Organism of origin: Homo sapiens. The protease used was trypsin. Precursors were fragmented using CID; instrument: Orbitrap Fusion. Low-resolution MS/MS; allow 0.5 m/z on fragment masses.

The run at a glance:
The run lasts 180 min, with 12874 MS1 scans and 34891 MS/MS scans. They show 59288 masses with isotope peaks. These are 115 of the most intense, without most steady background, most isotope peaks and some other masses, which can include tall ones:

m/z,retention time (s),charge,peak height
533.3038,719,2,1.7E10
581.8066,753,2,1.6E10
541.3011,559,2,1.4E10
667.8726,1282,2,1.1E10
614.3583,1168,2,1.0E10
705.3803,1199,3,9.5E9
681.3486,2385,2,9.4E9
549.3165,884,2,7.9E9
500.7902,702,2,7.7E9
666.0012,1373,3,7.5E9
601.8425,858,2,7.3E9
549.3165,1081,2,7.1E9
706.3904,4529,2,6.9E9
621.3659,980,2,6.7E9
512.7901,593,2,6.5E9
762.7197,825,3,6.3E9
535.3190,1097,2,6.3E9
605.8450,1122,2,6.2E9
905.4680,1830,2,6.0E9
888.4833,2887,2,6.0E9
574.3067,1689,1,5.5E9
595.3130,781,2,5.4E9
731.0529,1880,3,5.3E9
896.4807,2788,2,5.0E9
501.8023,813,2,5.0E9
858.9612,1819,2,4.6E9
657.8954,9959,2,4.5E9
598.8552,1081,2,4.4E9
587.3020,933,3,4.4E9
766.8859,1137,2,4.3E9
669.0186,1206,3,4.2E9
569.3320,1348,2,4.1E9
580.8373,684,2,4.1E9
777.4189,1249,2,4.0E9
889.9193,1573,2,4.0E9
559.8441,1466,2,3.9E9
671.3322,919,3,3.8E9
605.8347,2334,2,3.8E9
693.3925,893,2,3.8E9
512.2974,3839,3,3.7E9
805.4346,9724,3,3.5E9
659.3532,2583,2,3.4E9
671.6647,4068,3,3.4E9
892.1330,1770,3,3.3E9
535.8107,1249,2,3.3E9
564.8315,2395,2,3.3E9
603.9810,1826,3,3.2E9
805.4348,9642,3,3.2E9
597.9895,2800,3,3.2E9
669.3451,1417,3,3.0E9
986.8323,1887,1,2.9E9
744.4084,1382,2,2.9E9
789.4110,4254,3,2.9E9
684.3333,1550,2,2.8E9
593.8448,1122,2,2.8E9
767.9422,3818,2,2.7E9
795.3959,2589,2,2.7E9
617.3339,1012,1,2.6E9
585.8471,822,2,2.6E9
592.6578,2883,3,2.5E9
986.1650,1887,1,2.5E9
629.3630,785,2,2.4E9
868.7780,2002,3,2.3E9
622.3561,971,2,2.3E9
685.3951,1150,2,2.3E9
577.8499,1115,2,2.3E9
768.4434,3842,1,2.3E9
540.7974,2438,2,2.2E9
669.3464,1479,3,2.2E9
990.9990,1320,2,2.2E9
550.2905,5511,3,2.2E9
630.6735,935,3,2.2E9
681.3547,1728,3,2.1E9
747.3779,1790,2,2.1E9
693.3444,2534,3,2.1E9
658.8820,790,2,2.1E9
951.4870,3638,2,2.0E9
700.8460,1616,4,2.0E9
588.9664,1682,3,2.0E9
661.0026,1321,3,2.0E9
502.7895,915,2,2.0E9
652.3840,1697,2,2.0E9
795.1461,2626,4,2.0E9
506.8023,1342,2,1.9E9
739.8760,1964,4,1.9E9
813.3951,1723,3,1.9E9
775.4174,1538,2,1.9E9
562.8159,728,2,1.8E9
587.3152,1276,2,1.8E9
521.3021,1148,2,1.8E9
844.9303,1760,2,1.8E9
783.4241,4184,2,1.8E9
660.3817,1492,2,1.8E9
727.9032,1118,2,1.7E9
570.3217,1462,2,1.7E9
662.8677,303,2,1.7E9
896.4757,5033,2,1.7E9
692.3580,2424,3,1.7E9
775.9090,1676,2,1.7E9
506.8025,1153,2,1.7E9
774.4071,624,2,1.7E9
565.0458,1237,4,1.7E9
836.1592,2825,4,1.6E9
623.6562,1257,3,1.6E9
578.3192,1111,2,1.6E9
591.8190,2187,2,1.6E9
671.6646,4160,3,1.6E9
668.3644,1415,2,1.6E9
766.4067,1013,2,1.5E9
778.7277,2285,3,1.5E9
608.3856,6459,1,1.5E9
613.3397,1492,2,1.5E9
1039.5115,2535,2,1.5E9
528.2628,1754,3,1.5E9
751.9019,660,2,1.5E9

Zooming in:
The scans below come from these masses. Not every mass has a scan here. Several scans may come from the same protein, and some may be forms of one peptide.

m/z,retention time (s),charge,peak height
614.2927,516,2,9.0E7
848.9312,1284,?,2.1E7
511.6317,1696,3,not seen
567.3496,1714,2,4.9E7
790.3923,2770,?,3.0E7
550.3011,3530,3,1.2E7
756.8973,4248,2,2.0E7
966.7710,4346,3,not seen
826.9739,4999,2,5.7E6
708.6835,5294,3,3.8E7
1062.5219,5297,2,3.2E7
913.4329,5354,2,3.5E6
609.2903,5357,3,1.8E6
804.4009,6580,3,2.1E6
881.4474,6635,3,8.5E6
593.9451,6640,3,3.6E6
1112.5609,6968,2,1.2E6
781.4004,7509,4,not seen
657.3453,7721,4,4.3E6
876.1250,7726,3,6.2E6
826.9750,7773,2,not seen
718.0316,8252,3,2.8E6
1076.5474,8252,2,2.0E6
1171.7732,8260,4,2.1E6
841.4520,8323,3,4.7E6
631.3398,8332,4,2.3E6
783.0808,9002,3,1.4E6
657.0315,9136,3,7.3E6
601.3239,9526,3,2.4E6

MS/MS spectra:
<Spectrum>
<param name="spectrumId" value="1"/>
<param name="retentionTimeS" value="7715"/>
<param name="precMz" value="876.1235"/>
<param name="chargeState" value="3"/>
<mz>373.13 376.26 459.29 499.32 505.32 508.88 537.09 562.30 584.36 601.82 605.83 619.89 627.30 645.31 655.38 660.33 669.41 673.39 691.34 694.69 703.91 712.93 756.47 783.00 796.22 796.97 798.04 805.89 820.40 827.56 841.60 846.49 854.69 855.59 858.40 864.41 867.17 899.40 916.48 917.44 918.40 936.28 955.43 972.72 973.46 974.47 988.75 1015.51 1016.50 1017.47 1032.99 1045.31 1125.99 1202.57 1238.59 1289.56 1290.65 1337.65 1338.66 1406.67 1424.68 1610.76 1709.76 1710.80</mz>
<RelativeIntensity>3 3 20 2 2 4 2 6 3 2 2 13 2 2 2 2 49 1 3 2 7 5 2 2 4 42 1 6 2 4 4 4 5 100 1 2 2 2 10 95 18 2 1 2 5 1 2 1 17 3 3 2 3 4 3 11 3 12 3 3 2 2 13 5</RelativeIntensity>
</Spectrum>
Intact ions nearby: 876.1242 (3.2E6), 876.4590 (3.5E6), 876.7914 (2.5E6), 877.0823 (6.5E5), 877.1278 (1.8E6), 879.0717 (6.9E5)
ID: (tmt)-VAVQEC(cam)GPPAVSWVPEEGEK(tmt) (99%)
Source protein: Sodium- and chloride-dependent betaine transporter (SLC6A12, P48065)
Peak labels:
b14++ 855.59
y6 917.44
b11++ 669.41
b13-H2O++ 796.97
y6++ 459.29
y6 isotope 918.40
y7 1016.50
b14 1709.76
b10++ 619.89
b11 1337.65
y9 1289.56
b6 916.48
b12-H2O++ 703.91
y3 562.30
b13++ 805.89
b7 973.46
b12++ 712.93
y7++ 508.88
b14-H2O++ 846.49
y8 1202.57
y13++ 827.56
b10 1238.59
y4 691.34
y9 isotope 1290.65
b11 isotope 1338.66
b17++ 1032.99
y1 376.26
y7 isotope 1017.47
b12-H2O 1406.67
b19++ 1125.99
b13 1610.76
b12 1424.68
b4 627.30
y8++ 601.82
b3 499.32
y5 820.40
y2 505.32
b7 isotope 974.47

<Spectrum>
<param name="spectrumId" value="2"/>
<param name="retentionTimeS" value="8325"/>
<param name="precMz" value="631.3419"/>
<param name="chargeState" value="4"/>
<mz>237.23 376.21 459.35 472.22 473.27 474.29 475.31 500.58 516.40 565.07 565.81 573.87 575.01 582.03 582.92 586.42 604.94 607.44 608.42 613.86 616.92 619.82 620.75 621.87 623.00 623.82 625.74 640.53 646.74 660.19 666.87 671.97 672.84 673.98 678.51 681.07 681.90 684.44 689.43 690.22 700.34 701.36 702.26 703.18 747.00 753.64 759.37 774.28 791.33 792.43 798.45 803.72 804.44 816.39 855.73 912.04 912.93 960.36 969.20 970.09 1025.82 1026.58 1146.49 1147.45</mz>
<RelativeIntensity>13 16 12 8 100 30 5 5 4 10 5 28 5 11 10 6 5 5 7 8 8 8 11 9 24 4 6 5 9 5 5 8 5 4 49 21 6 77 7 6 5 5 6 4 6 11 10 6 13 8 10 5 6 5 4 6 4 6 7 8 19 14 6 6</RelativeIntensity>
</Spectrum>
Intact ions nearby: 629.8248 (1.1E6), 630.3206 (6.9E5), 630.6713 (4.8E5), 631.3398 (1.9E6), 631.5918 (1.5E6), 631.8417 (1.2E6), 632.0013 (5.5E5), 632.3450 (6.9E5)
ID: (tmt)-EITQDTNDITYADLNLPK(tmt) (99%)
Source protein: Tyrosine-protein phosphatase non-receptor type substrate 1 (SIRPA, P78324)
Peak labels:
y2 473.27
b4-NH3 684.44
y2 isotope 474.29
b8++ 573.87
b10++ 681.07
b16++ or y16++ 1025.82
y1 376.21
y2++ 237.23
b6++ 459.35
y8++ 582.03
b11-H2O++ 753.64
b2 472.22
b15++ 969.20
b8 1146.49
y3 586.42
b8 isotope 1147.45
b4 701.36
y12++ 803.72
y4 700.34
b5 816.39

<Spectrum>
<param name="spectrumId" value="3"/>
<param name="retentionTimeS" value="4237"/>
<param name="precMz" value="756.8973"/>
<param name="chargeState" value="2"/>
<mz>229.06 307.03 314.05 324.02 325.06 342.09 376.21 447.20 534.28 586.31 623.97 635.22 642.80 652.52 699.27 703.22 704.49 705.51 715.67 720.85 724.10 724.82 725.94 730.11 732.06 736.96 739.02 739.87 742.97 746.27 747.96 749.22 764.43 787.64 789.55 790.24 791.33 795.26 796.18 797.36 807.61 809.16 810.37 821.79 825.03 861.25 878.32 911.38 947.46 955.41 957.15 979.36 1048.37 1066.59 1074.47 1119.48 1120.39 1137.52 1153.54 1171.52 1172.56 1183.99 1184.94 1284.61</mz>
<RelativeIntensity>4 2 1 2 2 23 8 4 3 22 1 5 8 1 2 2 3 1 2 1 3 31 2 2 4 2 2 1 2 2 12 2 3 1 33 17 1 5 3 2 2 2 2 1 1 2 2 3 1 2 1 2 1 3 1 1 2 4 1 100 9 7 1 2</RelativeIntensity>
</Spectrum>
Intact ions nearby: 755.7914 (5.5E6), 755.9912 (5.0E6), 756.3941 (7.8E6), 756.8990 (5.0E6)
ID: NNIPYFETSAK(tmt) (99%)
Source protein: Ras-related protein Rab-7a (RAB7A, P51149)
Peak labels:
y8 1171.52
b3 342.09
y8++ 586.31
prec-H2O++ 747.96
y8 isotope 1172.56
y9++ 642.80
y1 376.21
y4 635.22
y2 447.20
b2 229.06
b10 1137.52
y5 764.43
y6 911.38
y3 534.28
b9 1066.59
b7 878.32
b6 749.22

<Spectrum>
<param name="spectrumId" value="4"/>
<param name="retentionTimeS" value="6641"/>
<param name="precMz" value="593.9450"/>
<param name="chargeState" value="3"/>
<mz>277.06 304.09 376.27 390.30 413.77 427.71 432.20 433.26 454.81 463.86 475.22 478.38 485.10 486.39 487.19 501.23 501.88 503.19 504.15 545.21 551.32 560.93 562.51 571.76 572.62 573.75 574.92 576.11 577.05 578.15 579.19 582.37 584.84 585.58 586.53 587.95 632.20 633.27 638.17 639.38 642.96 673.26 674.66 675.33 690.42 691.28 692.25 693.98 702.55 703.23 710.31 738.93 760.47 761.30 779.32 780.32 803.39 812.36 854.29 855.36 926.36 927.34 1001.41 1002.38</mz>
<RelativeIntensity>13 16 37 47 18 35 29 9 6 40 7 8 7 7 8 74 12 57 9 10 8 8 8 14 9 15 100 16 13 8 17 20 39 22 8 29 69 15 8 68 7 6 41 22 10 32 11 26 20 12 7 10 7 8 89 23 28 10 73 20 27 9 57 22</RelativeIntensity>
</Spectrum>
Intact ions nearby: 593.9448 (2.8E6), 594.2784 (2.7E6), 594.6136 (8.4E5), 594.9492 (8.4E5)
ID: (tmt)-SVC(cam)DYFFEAQER (99%)
Source protein: AP-3 complex subunit mu-2 (AP3M2, P53677)
Peak labels:
b7++ 574.92
y6 779.32
b6++ 501.23
b5 854.29
y5 632.20
b8++ 639.38
y4 503.19
b6 1001.41
y6++ 390.30
b9++ 674.66
y7++ 463.86
b4 691.28
y3 432.20
prec-H2O+++ 587.95
b11++ 803.39
y7 926.36
y6 isotope 780.32
b6 isotope 1002.38
b5 isotope 855.36
y2 304.09
y5 isotope 633.27
b4 isotope 692.25
b10++ 738.93
y8++ 545.21
y4 isotope 504.15
y3 isotope 433.26
y7 isotope 927.34
y6-H2O 761.30
y4-H2O 485.10
b4-H2O 673.26
y7-H2O++ 454.81

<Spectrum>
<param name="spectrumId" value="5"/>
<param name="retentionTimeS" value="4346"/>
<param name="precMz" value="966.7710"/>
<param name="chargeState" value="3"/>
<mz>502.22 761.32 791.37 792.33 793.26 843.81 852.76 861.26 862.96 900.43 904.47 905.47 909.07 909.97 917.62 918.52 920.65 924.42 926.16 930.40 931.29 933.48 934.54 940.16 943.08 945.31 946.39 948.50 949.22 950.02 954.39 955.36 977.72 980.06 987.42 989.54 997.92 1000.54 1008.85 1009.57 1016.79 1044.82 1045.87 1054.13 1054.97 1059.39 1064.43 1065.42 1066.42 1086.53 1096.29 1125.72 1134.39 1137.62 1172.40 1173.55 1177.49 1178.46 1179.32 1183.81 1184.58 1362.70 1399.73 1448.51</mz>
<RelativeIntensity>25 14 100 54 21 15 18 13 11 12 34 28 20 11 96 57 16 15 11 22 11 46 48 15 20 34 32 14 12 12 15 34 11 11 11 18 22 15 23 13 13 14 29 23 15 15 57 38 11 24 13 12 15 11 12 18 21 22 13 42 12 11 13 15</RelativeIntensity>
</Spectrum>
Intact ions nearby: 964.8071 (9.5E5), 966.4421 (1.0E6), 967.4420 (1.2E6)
ID: (tmt)-GTNPC(cam)SVNN(deam)GDC(cam)SQLC(cam)LPTSETTR (60%) / (tmt)-GTNPC(cam)SVNNGDC(cam)SQLC(cam)LPTSETTR via the M+1 peak (15%) / (tmt)-GTNPC(cam)SVNNGDC(cam)SQ(deam)LC(cam)LPTSETTR (10%) / something unlisted (15%)
Source protein: Prolow-density lipoprotein receptor-related protein 1 (LRP1, Q07954)
Peak labels for the first candidate:
y7 791.37
b15++ 917.62
y9 1064.43
y7 isotope 792.33
y9 isotope 1065.42
y8 904.47
b7 945.31
b3 502.22
b16++ 997.92
y10 1177.49
y16++ 920.65
b8 1059.39
b14++ 861.26
y15++ 862.96
b23++ 1362.70

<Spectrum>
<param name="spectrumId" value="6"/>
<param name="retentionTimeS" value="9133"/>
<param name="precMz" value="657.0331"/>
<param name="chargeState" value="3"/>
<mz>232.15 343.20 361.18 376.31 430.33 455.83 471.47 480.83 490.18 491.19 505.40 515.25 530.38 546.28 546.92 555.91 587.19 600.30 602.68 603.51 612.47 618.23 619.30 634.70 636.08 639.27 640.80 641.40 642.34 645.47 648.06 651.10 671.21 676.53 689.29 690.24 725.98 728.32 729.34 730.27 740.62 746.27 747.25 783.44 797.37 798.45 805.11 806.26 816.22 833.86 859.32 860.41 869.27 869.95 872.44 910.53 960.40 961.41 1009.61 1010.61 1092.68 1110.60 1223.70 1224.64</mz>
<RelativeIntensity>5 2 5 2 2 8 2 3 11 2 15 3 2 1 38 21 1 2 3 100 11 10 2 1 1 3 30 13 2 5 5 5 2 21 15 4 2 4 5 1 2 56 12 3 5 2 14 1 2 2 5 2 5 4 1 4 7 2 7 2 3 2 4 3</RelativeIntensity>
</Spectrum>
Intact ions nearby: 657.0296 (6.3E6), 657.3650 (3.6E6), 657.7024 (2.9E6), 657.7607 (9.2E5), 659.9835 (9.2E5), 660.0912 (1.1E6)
ID: (tmt)-IPEVELVTLGAQEEGR (99%)
Source protein: Periaxin (PRX, Q9BXM0)
Peak labels:
b9-H2O++ 603.51
y7 746.27
b8-H2O++ 546.92
b10++ 640.80
b8++ 555.91
b11++ 676.53
y6 689.29
b7++ 505.40
b13++ or y15-H2O++ 805.11
y7 isotope 747.25
b9++ 612.47
y4 490.18
y5 618.23
b6++ 455.83
y9 960.40
b7 1009.61
y3 361.18
b5 797.37
y8 859.32
y7-NH3 729.34
y2 232.15
b9 1223.70
b6 910.53
y6 isotope 690.24
y7-H2O 728.32
y9++ 480.83
b8-H2O 1092.68
b9 isotope 1224.64
b12++ 740.62
b7 isotope 1010.61
b8 1110.60
y4 isotope 491.19
y9 isotope 961.41
y5 isotope 619.30
b5 isotope 798.45
y7-NH3 isotope 730.27

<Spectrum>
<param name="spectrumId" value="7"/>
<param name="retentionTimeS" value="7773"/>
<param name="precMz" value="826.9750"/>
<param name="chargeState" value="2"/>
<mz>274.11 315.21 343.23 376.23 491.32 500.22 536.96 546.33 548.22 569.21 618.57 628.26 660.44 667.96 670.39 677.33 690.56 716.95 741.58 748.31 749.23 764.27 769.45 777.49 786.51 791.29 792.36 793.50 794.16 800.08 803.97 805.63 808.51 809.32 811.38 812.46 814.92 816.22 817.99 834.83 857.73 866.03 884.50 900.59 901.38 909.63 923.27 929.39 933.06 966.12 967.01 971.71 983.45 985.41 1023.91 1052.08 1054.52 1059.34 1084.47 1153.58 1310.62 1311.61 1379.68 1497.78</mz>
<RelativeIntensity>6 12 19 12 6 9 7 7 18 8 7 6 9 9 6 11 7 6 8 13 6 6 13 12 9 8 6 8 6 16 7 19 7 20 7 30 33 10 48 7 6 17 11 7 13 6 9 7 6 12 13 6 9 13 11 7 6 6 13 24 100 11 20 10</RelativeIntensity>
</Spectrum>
ID: (tmt)-LPEVSEVAVPEVR (99%)
Source protein: Periaxin (PRX, Q9BXM0)
Peak labels:
y12 1310.62
prec-H2O++ 817.99
b9 1153.58
b11 1379.68
b1 343.23
y9 985.41
y10 1084.47
y7 769.45
a1 315.21
y7-H2O++ 376.23
b6 884.50
y12 isotope 1311.61
y4 500.22
b7 983.45
b3 569.21
y6 670.39
y2 274.11
b8 1054.52

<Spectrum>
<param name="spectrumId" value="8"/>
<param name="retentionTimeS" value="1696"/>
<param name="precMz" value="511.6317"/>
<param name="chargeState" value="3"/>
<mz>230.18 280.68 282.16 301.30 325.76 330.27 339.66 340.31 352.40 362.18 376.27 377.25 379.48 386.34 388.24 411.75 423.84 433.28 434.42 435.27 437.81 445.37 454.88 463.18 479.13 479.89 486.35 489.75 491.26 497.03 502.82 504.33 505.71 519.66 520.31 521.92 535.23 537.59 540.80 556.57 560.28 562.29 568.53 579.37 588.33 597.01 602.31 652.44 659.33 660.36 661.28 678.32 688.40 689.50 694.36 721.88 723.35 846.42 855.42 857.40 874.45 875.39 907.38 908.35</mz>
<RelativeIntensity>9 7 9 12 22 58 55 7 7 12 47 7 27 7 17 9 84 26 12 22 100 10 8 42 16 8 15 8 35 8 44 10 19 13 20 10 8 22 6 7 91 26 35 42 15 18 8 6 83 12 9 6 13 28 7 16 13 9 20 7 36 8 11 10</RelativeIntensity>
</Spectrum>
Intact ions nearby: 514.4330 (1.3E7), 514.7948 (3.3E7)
ID: (tmt)-RYEPVPADK(tmt) (99%)
Source protein: Shiftless antiviral inhibitor of ribosomal frameshifting protein (SHFL, Q9NUL5)
Peak labels:
b5++ 437.81
y4 659.33
y4++ 330.27
b3++ 339.66
y1 376.27
b8++ 579.37
b5 874.45
y2 491.26
y3 562.29
y6 855.42
prec-H2O+++ 505.71
b4++ 388.24
b6++ 486.35
b7++ 521.92
b5 isotope 875.39
b1 386.34
b5-NH3 857.40
y1 isotope 377.25
b3 678.32

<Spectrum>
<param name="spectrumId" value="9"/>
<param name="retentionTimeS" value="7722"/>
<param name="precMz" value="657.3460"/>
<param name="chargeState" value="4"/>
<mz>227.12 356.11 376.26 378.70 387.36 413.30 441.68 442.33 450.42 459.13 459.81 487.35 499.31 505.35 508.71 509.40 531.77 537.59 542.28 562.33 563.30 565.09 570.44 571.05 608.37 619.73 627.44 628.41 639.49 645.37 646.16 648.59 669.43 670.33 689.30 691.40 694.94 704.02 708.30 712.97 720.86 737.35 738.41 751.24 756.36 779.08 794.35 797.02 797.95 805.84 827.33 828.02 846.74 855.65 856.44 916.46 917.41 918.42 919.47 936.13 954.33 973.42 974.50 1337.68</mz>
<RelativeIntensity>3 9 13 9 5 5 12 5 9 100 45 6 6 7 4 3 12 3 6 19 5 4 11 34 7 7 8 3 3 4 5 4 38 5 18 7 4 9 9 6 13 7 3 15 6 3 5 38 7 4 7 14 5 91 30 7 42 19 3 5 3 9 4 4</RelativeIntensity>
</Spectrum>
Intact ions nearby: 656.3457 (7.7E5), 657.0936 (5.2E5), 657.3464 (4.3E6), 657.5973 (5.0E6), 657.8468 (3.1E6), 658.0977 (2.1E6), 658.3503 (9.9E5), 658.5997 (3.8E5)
The same neutral mass as scan 1, in a different charge state and at about the same time. Recurring here: scan 1's b14++, y1, y2, y3, y4, y6, y7++ and y13++.
ID: (tmt)-VAVQEC(cam)GPPAVSWVPEEGEK(tmt) (99%)
Source protein: Sodium- and chloride-dependent betaine transporter (SLC6A12, P48065)
Peak labels:
y6++ or b6++ 459.13
b14++ 855.65
y6 917.41
b13-H2O++ 797.02
b11++ 669.43
y6 isotope 918.42
y3 562.33
y1 376.26
b7 973.42
b12-H2O++ 704.02
b5++ 378.70
b4 627.44
y2 505.35
y13++ 827.33
b10++ 619.73
y4 691.40
b6 916.46
b12++ 712.97
b3 499.31
b5 756.36
y15++ 936.13
y3 isotope 563.30
b13++ 805.84
y9++ 645.37
y7++ 508.71
y10++ 694.94
b7 isotope 974.50
b11 1337.68
b4 isotope 628.41
y12++ 779.08

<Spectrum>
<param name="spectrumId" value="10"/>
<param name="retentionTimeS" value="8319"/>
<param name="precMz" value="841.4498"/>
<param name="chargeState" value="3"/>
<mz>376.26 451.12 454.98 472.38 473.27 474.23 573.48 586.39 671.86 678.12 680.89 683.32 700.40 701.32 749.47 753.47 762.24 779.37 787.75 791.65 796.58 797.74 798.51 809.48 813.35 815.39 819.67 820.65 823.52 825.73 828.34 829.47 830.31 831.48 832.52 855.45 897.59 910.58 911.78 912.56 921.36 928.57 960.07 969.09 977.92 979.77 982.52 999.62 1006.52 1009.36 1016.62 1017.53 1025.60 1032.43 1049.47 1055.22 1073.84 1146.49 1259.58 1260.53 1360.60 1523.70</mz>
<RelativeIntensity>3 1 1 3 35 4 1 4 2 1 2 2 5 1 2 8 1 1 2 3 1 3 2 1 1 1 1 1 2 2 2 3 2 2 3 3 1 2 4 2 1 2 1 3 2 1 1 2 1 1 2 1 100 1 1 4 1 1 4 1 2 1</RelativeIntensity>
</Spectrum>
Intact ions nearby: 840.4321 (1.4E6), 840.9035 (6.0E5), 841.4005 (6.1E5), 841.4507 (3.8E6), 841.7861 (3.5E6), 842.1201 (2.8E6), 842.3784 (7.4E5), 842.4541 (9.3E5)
Same neutral mass as scan 2, at another charge and at about the same time. Shared peaks include scan 2's b2, b10++, b15++, y1, y2, y3 and y4.
ID: (tmt)-EITQDTNDITYADLNLPK(tmt) (99%)
Source protein: Tyrosine-protein phosphatase non-receptor type substrate 1 (SIRPA, P78324)
Peak labels:
b16++ 1025.60
y2 473.27
b11-H2O++ 753.47
y4 700.40
b9 1259.58
y3 586.39
y2 isotope 474.23
b12++ 797.74
b2 472.38
y1 376.26
b13++ 855.45
b15++ 969.09
y6-H2O 910.58
b10++ 680.89
b16-H2O++ 1016.62
b9 isotope 1260.53

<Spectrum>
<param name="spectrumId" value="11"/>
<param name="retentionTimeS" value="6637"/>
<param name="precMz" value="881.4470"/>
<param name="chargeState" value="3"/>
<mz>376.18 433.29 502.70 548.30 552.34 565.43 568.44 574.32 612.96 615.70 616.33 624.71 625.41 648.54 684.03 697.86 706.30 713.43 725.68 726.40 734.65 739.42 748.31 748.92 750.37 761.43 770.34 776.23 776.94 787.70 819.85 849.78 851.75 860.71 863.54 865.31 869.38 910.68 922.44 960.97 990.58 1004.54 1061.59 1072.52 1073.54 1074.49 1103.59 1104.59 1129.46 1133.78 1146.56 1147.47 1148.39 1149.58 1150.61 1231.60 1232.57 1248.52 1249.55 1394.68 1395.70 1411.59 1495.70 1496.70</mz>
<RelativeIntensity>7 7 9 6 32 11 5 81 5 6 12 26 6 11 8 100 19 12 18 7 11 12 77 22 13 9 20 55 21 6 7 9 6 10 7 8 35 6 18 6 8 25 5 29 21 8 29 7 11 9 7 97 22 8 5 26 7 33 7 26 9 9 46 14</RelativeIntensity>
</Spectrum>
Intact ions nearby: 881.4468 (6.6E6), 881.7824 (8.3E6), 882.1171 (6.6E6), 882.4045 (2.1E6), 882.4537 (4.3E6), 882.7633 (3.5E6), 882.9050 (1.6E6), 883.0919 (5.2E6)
ID: (tmt)-ILQEYQVQYTPQGDSDN(deam)GK(tmt) (98%)
Source protein: Glutaminase kidney isoform, mitochondrial (GLS, O94925)
Peak labels:
b9++ 697.86
y9 1147.47
y9++ 574.32
b10++ 748.31
b10 1495.70
y10 1248.52
b7++ 552.34
b7 1103.59
b9 1394.68
y10++ 624.71
b8 1231.60
b6 1004.54
y9 isotope 1148.39
y12++ 770.34
y11++ 706.30
y7 922.44
b10 isotope 1496.70
y5 750.37
b10-H2O++ 739.42
b4 713.43
y9-H2O 1129.46
y9-H2O++ 565.43
b12++ 860.71
b6++ 502.70
b18++ 1133.78
y12-H2O++ 761.43
y11 1411.59
b9 isotope 1395.70
b15++ 990.58
y6 865.31
y1 376.18
b7 isotope 1104.59
b8 isotope 1232.57
y13++ 819.85
y10 isotope 1249.55
y10-H2O++ 615.70
y3 548.30

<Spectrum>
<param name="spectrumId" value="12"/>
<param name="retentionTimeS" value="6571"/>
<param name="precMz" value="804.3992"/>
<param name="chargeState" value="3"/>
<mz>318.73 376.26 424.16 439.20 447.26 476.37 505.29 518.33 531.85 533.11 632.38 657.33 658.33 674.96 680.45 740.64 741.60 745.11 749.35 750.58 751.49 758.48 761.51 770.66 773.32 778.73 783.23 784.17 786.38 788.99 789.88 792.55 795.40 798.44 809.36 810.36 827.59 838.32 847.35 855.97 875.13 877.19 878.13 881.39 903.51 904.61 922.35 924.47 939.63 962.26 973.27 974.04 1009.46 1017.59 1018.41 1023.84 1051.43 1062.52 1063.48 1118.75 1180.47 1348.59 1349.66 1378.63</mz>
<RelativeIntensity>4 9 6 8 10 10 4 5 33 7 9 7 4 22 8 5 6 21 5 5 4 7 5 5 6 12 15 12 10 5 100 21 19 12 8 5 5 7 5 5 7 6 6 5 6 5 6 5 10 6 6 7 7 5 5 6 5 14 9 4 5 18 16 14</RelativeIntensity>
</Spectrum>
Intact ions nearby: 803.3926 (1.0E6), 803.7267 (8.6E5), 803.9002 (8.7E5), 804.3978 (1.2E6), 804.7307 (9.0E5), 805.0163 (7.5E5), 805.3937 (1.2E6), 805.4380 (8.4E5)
ID: (tmt)-GHPDLQGQPAEEIFESVGDR via the M+1 peak (90%)
Source protein: Protein ERGIC-53 (LMAN1, P49257)
Peak labels:
b8++ 531.85
y12++ 674.96
b13-H2O++ 792.55
b12++ 745.11
y12 1348.59
y12 isotope 1349.66
b8 or y19++ 1062.52
prec-H2O+++ 798.44
b15++ 939.63
y7 809.36
b11++ 680.45
b6++ 439.20
b14++ 875.13
y5 533.11
b2 424.16
y8 922.35
y10 1180.47
y7 isotope 810.36
b5 749.35
y9 1051.43
b19++ 1118.75
b4++ 318.73

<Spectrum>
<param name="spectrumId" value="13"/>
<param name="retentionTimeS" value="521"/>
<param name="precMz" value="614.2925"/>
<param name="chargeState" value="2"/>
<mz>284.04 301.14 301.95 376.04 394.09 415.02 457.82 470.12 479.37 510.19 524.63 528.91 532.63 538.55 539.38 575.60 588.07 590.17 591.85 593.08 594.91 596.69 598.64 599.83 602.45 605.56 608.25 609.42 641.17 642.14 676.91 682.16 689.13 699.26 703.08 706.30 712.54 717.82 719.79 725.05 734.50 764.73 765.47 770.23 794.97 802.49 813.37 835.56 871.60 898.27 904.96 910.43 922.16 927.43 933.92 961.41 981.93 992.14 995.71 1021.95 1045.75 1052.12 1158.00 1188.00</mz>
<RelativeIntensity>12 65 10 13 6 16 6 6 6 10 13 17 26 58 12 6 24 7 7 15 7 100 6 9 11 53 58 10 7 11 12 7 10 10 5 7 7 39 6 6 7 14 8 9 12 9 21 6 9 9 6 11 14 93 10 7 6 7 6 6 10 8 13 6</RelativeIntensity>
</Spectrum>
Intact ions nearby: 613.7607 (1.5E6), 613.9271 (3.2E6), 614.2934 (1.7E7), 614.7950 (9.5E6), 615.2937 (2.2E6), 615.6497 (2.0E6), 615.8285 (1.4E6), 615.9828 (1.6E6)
ID: YHNNC(cam)YK(tmt) (99%)
Source protein: Sodium- and chloride-dependent betaine transporter (SLC6A12, P48065)
Peak labels:
y5 927.43
b2 301.14
prec-H2O++ 605.56
y6++ 532.63
y4 813.37
b3 415.02
y1 376.04
y5-NH3 910.43
b5 689.13
y3 699.26
y3-NH3 682.16

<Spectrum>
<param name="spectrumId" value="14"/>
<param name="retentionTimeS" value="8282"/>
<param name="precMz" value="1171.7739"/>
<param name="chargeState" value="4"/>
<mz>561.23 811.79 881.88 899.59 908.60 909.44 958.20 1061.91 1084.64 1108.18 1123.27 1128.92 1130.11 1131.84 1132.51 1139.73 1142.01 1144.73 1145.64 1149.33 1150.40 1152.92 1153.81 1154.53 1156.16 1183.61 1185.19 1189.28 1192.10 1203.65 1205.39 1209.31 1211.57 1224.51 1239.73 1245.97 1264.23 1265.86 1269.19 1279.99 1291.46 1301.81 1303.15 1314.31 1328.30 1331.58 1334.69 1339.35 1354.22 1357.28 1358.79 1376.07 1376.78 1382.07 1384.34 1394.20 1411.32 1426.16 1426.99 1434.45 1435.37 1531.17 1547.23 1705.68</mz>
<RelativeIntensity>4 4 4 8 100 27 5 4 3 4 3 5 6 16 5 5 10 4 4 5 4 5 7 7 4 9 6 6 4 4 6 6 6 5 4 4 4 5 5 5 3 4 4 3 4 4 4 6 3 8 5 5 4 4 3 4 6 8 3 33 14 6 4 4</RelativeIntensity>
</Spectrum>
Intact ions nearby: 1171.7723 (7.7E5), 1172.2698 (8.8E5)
ID: (tmt)-QC(cam)AC(cam)AEDQVLDADGVTC(cam)LANPSYVPPPQC(cam)QPGEFAC(cam)ANSR via the M+2 peak (50%) / (tmt)-QC(cam)AC(cam)AEDQVLDADGVTC(cam)LANPSYVPPPQC(cam)QPGEFAC(cam)AN(deam)SR via the M+1 peak (10%) / (tmt)-QC(cam)AC(cam)AEDQVLDADGVTC(cam)LAN(deam)PSYVPPPQC(cam)QPGEFAC(cam)ANSR via the M+1 peak (10%) / (tmt)-QC(cam)AC(cam)AEDQVLDADGVTC(cam)LANPSYVPPPQ(deam)C(cam)QPGEFAC(cam)ANSR via the M+1 peak (10%) / something unlisted (20%)
Source protein: Prolow-density lipoprotein receptor-related protein 1 (LRP1, Q07954), if the peptide is right
Peak labels for the first candidate:
y16++ 908.60
b24++ 1434.45
y20++ 1131.84
y25++ 1411.32
b26++ 1531.17
b22++ 1303.15
b13 1705.68
a3 561.23
b9 1291.46

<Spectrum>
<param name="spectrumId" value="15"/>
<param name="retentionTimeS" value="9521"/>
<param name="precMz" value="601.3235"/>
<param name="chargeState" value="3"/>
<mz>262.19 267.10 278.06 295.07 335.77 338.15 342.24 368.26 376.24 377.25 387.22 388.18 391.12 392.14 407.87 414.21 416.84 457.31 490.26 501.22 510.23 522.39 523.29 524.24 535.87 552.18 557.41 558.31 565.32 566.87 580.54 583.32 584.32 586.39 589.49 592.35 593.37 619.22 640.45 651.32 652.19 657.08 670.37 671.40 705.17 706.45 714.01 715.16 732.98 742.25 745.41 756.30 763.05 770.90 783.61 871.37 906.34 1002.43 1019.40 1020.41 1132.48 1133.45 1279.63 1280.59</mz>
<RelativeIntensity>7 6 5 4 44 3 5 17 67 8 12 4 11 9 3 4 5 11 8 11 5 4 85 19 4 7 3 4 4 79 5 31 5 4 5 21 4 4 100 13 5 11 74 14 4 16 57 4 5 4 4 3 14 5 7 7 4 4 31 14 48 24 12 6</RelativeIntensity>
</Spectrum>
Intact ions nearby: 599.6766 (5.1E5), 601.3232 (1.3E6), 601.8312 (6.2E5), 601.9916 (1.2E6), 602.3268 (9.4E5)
ID: NYIVEDGDIIFFK(tmt) (99%)
Source protein: Obg-like ATPase 1 (OLA1, Q9NTK5)
Peak labels:
b11++ 640.45
y2 523.29
b10++ 566.87
y3 670.37
y1 376.24
b12++ 714.01
b10 1132.48
y3++ 335.77
b9 1019.40
y8-H2O++ 583.32
b10 isotope 1133.45
y8++ 592.35
y2 isotope 524.24
y10++ 706.45
b9 isotope 1020.41
y11++ 763.05
y3 isotope 671.40
b11 1279.63
b7-H2O++ 387.22
y9++ 657.08
b9-H2O++ 501.22
b3 391.12
y1 isotope 377.25
b4 490.26
y2++ 262.19
b11 isotope 1280.59
b2 278.06
b9++ 510.23
b9-NH3 1002.43
b5 619.22
b8 906.34

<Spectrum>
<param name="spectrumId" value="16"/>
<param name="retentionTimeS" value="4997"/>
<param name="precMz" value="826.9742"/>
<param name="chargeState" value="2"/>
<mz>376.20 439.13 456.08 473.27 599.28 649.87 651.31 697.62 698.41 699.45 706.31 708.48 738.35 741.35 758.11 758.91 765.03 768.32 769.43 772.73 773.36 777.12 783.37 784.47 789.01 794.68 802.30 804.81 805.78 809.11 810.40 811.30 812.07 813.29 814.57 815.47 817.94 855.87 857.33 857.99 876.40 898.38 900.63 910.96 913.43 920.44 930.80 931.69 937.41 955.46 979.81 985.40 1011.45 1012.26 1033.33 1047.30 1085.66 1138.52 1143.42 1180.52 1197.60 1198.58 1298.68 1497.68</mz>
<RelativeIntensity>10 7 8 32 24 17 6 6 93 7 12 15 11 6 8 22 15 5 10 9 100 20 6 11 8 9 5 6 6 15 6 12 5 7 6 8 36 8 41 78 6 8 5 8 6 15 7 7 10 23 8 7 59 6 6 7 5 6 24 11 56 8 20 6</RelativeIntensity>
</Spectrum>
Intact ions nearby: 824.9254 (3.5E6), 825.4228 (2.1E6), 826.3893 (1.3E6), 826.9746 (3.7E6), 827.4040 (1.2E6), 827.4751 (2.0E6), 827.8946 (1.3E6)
ID: QLITPDSSLPQPK(tmt) (99%)
Source protein: Sodium- and chloride-dependent betaine transporter (SLC6A12, P48065)
Peak labels:
y4 698.41
y9 1197.60
prec-H2O++ 817.94
y2 473.27
y9++ 599.28
b9 955.46
y10 1298.68
y10++ 649.87
y11++ 706.31
y5 811.30
b11 1180.52
b7-NH3 738.35
b9-H2O 937.41
y1 376.20
y6 898.38
y9 isotope 1198.58
y7 985.40
y4 isotope 699.45
b4-NH3 439.13
b6-NH3 651.31

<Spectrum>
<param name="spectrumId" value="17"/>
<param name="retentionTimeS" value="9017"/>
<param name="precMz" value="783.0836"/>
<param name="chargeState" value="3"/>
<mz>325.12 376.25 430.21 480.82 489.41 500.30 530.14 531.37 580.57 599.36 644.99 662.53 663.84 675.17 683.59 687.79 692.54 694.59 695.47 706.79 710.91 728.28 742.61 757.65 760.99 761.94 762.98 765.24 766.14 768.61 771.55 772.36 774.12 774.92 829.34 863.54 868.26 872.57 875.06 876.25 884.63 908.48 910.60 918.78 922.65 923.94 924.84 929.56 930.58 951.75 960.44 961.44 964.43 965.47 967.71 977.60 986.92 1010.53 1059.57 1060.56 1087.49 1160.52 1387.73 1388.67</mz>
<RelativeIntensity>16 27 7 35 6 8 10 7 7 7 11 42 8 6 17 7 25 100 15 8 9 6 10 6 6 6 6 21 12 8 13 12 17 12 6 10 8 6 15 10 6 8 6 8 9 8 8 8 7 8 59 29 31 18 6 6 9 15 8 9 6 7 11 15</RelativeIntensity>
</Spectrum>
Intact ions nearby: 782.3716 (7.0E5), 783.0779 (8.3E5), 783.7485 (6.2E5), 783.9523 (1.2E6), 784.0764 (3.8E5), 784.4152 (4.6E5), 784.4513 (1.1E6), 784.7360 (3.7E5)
ID: (tmt)-VEVEFMPVQVPNDEEK(tmt) (90%)
Source protein: Lysophosphatidylcholine acyltransferase 2 (LPCAT2, Q7L5N7)
Peak labels:
b10++ 694.59
y6 960.44
y6++ 480.82
b6 964.43
y6 isotope 961.44
y1 376.25
y10++ 692.54
b6 isotope 965.47
y10-H2O++ 683.59
b10 1387.73
b9++ 644.99
y5 863.54
b15++ 986.92
y7 1059.57
a2 430.21
b8 1160.52
b15-H2O++ 977.60

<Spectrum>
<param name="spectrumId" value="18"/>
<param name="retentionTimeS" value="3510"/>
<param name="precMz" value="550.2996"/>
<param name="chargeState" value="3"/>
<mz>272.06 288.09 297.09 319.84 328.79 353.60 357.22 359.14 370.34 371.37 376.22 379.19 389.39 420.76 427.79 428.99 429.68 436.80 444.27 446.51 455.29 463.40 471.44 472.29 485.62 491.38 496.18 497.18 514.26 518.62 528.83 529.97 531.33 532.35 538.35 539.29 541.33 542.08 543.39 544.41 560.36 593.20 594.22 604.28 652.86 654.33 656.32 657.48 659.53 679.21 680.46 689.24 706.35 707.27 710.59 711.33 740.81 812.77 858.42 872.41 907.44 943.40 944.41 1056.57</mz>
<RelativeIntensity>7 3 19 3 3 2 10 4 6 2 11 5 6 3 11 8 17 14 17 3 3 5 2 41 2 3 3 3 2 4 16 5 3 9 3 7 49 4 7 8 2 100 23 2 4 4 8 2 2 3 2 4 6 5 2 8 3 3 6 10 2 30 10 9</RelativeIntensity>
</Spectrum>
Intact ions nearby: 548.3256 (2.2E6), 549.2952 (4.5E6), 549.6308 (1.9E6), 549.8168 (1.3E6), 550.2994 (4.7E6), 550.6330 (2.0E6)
ID: (tmt)-EPSLTDAIPSHPR (99%)
Source protein: Inositol polyphosphate 4-phosphatase type II (INPP4B, O15327)
Peak labels:
y5 593.20
b7++ 472.29
b7 943.40
y5 isotope 594.22
y5++ 297.09
b8++ 528.83
b6++ 436.80
b6-H2O++ 427.79
b6 872.41
b7 isotope 944.41
b8 1056.57
b4 656.32
prec-H2O+++ 544.41
b3 543.39
y2 272.06
y6 706.35
y7++ 389.39
b1 359.14
y4 496.18
b4 isotope 657.48

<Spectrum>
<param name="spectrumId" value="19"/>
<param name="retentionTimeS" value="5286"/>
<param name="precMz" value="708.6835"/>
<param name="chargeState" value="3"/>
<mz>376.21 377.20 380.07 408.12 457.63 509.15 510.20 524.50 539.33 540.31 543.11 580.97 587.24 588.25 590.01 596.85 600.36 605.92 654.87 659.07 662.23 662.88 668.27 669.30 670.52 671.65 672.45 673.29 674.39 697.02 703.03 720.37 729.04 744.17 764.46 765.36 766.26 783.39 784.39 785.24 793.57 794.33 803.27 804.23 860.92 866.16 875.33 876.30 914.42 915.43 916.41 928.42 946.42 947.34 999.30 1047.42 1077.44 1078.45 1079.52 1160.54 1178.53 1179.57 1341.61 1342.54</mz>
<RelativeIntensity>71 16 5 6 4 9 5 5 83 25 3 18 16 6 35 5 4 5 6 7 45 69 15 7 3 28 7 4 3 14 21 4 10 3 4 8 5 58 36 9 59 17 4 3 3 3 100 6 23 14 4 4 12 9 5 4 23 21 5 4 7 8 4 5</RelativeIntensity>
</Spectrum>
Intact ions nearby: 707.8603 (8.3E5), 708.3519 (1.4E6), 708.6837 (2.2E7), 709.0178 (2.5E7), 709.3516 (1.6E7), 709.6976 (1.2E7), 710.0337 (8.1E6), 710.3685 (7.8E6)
ID: (tmt)-NNEPVMYTYDEYK(tmt) (99%)
Source protein: Collagen alpha-1(VIII) chain (COL8A1, P27658)
Peak labels:
b12++ 875.33
y2 539.33
y1 376.21
b11++ 793.57
y4 or b5 783.39
b9-H2O++ or y8-H2O++ 662.23
b8++ 590.01
y8++ or b9++ 671.65
y2 isotope 540.31
b6 914.42
b7 1077.44
prec-H2O+++ 703.03
b8-H2O++ 580.97
y1 isotope 377.20
b3 587.24
y3 668.27
b6 isotope 915.43
y5 946.42
b10++ 729.04
y5 isotope 947.34
b8 1178.53
y3 isotope 669.30
b3 isotope 588.25
y7++ 605.92
y5-H2O 928.42
b8-H2O 1160.54
y6 1047.42
b6++ 457.63

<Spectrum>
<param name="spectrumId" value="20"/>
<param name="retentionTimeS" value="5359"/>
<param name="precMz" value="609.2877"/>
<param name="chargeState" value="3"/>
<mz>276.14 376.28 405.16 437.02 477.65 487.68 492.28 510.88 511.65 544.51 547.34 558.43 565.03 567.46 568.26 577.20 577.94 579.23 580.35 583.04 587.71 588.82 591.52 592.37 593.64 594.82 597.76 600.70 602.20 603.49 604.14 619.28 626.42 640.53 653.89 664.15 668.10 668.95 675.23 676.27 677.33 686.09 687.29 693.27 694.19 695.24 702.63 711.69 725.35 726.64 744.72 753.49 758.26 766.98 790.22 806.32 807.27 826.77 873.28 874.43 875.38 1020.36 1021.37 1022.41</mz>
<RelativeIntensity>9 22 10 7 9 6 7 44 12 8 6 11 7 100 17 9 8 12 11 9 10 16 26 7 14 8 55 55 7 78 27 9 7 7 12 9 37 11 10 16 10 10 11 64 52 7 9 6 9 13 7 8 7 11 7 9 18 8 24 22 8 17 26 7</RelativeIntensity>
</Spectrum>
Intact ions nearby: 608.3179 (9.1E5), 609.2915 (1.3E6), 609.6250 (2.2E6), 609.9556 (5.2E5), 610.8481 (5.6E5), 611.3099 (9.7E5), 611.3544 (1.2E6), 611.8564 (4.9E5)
ID: (tmt)-QMDPGDFINSSETR (90%)
Source protein: CLIP-associating protein 2 (CLASP2, O75122)
Peak labels:
b8++ 567.46
prec-H2O+++ 603.49
y6 693.27
b7++ 510.88
b10++ 668.10
b3 604.14
b6 873.28
b7 1020.36
y5 579.23
b12-H2O++ 766.98
b8-H2O++ 558.43
y6-H2O 675.23
y3 405.16
y8++ 477.65
y7 806.32
y2 276.14
b13++ 826.77
y4 492.28
b5 758.26

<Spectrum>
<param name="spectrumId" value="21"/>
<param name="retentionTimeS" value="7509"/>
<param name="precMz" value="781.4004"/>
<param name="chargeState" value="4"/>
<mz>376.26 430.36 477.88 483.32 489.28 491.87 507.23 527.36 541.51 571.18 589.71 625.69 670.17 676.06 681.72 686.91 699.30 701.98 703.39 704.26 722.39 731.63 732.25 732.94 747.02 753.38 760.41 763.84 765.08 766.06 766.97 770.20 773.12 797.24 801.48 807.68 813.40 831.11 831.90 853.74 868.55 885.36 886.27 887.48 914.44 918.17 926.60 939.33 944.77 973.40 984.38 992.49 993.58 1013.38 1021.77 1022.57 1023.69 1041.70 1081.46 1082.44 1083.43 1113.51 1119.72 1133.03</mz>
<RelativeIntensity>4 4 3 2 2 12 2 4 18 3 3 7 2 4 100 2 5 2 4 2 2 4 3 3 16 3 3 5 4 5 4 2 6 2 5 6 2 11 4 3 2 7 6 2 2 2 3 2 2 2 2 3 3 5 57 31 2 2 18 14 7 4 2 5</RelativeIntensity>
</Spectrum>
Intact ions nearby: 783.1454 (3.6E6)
ID: NNASHVVYPVPGNLEEEEWVRPVMK(tmt) (99%)
Source protein: SWI/SNF complex subunit SMARCC2 (SMARCC2, Q8TAQ2)
Peak labels:
y15+++ 681.72
y15++ 1021.77
b10 1081.46
b10++ 541.51
y17+++ 747.02
b10 isotope 1082.44
b9++ 491.87
y11++ 831.11
b8 885.36
y4 703.39
y1 376.26
b7 722.39

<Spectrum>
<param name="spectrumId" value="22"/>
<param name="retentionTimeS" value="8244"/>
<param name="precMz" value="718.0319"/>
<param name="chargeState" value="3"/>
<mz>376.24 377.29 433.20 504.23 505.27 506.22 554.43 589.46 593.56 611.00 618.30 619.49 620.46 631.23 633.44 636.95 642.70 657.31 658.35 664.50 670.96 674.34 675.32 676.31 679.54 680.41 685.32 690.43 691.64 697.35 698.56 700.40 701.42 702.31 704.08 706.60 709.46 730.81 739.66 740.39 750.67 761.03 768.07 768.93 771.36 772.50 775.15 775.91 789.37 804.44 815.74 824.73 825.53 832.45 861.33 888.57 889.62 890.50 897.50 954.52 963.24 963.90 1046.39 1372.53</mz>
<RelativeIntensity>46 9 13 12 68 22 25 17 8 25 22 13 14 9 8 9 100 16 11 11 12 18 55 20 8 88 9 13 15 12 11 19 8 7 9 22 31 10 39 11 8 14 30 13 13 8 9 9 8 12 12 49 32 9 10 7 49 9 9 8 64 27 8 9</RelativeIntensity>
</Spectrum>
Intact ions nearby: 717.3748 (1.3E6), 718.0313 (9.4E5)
ID: ETGSGGWPNGLTVDYLEK(tmt) (99%)
Source protein: Prolow-density lipoprotein receptor-related protein 1 (LRP1, Q07954)
Peak labels:
y2 505.27
b7 675.32
y14++ 889.62
b16++ 824.73
y1 376.24
y11++ 739.66
b15++ 768.07
y3 618.30
y2 isotope 506.22
b7 isotope 676.31
b7-H2O 657.31
y13++ 861.33
y12++ 832.45
y1 isotope 377.29

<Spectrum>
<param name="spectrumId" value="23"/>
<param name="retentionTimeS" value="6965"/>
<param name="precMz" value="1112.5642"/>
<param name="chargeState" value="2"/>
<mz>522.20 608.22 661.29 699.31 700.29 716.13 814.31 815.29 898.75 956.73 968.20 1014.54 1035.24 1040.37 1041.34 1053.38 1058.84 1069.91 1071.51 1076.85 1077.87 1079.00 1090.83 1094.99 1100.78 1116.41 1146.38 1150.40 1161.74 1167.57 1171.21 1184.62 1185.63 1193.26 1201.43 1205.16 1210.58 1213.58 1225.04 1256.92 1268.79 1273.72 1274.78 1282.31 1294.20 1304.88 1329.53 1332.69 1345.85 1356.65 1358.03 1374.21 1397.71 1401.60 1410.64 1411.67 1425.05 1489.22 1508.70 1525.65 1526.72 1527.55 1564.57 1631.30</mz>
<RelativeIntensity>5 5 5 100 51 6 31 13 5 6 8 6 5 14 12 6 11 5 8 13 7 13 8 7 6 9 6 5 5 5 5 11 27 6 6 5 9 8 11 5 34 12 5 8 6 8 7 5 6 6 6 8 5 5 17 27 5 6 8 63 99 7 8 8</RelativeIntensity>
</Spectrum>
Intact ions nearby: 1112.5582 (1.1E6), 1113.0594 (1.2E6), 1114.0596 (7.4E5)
ID: (tmt)-TSPSPDSLGLPEDPC(cam)LGPR (90%)
Source protein: Capping protein, Arp2/3 and myosin-I linker protein 2 (CARMIL2, Q6F5E8)
Peak labels:
y6 or b5 699.31
y14 1525.65
y7 or b6 814.31
y13 or b12 1410.64
y9 1040.37
y9 isotope 1041.34
b10 1184.62
y11 1210.58
b9 1071.51
b8 1014.54
b9-H2O 1053.38
b10-NH3 1167.57

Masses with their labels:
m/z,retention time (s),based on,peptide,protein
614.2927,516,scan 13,YHNNC(cam)YK(tmt),SLC6A12
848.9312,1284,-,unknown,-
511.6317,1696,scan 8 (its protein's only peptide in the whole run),(tmt)-RYEPVPADK(tmt),SHFL (rests on one peptide)
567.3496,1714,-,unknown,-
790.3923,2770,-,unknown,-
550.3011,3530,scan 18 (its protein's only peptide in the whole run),(tmt)-EPSLTDAIPSHPR,INPP4B (rests on one peptide)
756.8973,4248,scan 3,NNIPYFETSAK(tmt),RAB7A
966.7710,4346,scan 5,(tmt)-GTNPC(cam)SVNN(deam)GDC(cam)SQLC(cam)LPTSETTR (modification uncertain),LRP1
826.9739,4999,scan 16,QLITPDSSLPQPK(tmt),SLC6A12
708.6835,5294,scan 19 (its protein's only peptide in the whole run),(tmt)-NNEPVMYTYDEYK(tmt),COL8A1 (rests on one peptide)
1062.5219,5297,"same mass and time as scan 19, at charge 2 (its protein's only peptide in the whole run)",(tmt)-NNEPVMYTYDEYK(tmt),COL8A1 (rests on one peptide)
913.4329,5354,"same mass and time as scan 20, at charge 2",(tmt)-QMDPGDFINSSETR,CLASP2
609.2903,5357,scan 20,(tmt)-QMDPGDFINSSETR,CLASP2
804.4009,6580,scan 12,(tmt)-GHPDLQGQPAEEIFESVGDR via the M+1 peak,LMAN1
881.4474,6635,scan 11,(tmt)-ILQEYQVQYTPQGDSDN(deam)GK(tmt),GLS
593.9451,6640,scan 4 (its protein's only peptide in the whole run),(tmt)-SVC(cam)DYFFEAQER,AP3M2 (rests on one peptide)
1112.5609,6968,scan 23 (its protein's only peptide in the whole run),(tmt)-TSPSPDSLGLPEDPC(cam)LGPR,CARMIL2 (rests on one peptide)
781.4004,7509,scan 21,NNASHVVYPVPGNLEEEEWVRPVMK(tmt),SMARCC2
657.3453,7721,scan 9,(tmt)-VAVQEC(cam)GPPAVSWVPEEGEK(tmt),SLC6A12
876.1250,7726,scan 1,(tmt)-VAVQEC(cam)GPPAVSWVPEEGEK(tmt),SLC6A12
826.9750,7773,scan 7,(tmt)-LPEVSEVAVPEVR,PRX
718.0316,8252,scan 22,ETGSGGWPNGLTVDYLEK(tmt),LRP1
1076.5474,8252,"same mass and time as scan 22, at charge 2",ETGSGGWPNGLTVDYLEK(tmt),LRP1
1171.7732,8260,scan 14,(tmt)-QC(cam)AC(cam)AEDQVLDADGVTC(cam)LANPSYVPPPQC(cam)QPGEFAC(cam)ANSR via the M+2 peak (uncertain),"LRP1, if the peptide is right"
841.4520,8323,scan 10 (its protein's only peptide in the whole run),(tmt)-EITQDTNDITYADLNLPK(tmt),SIRPA (rests on one peptide)
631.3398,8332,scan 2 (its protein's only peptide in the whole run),(tmt)-EITQDTNDITYADLNLPK(tmt),SIRPA (rests on one peptide)
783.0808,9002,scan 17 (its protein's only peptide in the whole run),(tmt)-VEVEFMPVQVPNDEEK(tmt),LPCAT2 (rests on one peptide)
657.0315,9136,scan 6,(tmt)-IPEVELVTLGAQEEGR,PRX
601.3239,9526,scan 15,NYIVEDGDIIFFK(tmt),OLA1

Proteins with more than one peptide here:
- Scans 1, 9, 13 and 16: 3 peptides of Sodium- and chloride-dependent betaine transporter (SLC6A12, P48065). These scans cover residues 5-24, 311-317 and 571-583 of its 614 residues.
- Scans 5 and 22: 2 peptides of Prolow-density lipoprotein receptor-related protein 1 (LRP1, Q07954). These scans cover residues 1429-1446 and 1846-1869 of its 4544 residues. Scan 14 may belong here too.
- Scans 6 and 7: 2 peptides of Periaxin (PRX, Q9BXM0). These scans cover residues 556-568 and 1096-1111 of its 1461 residues.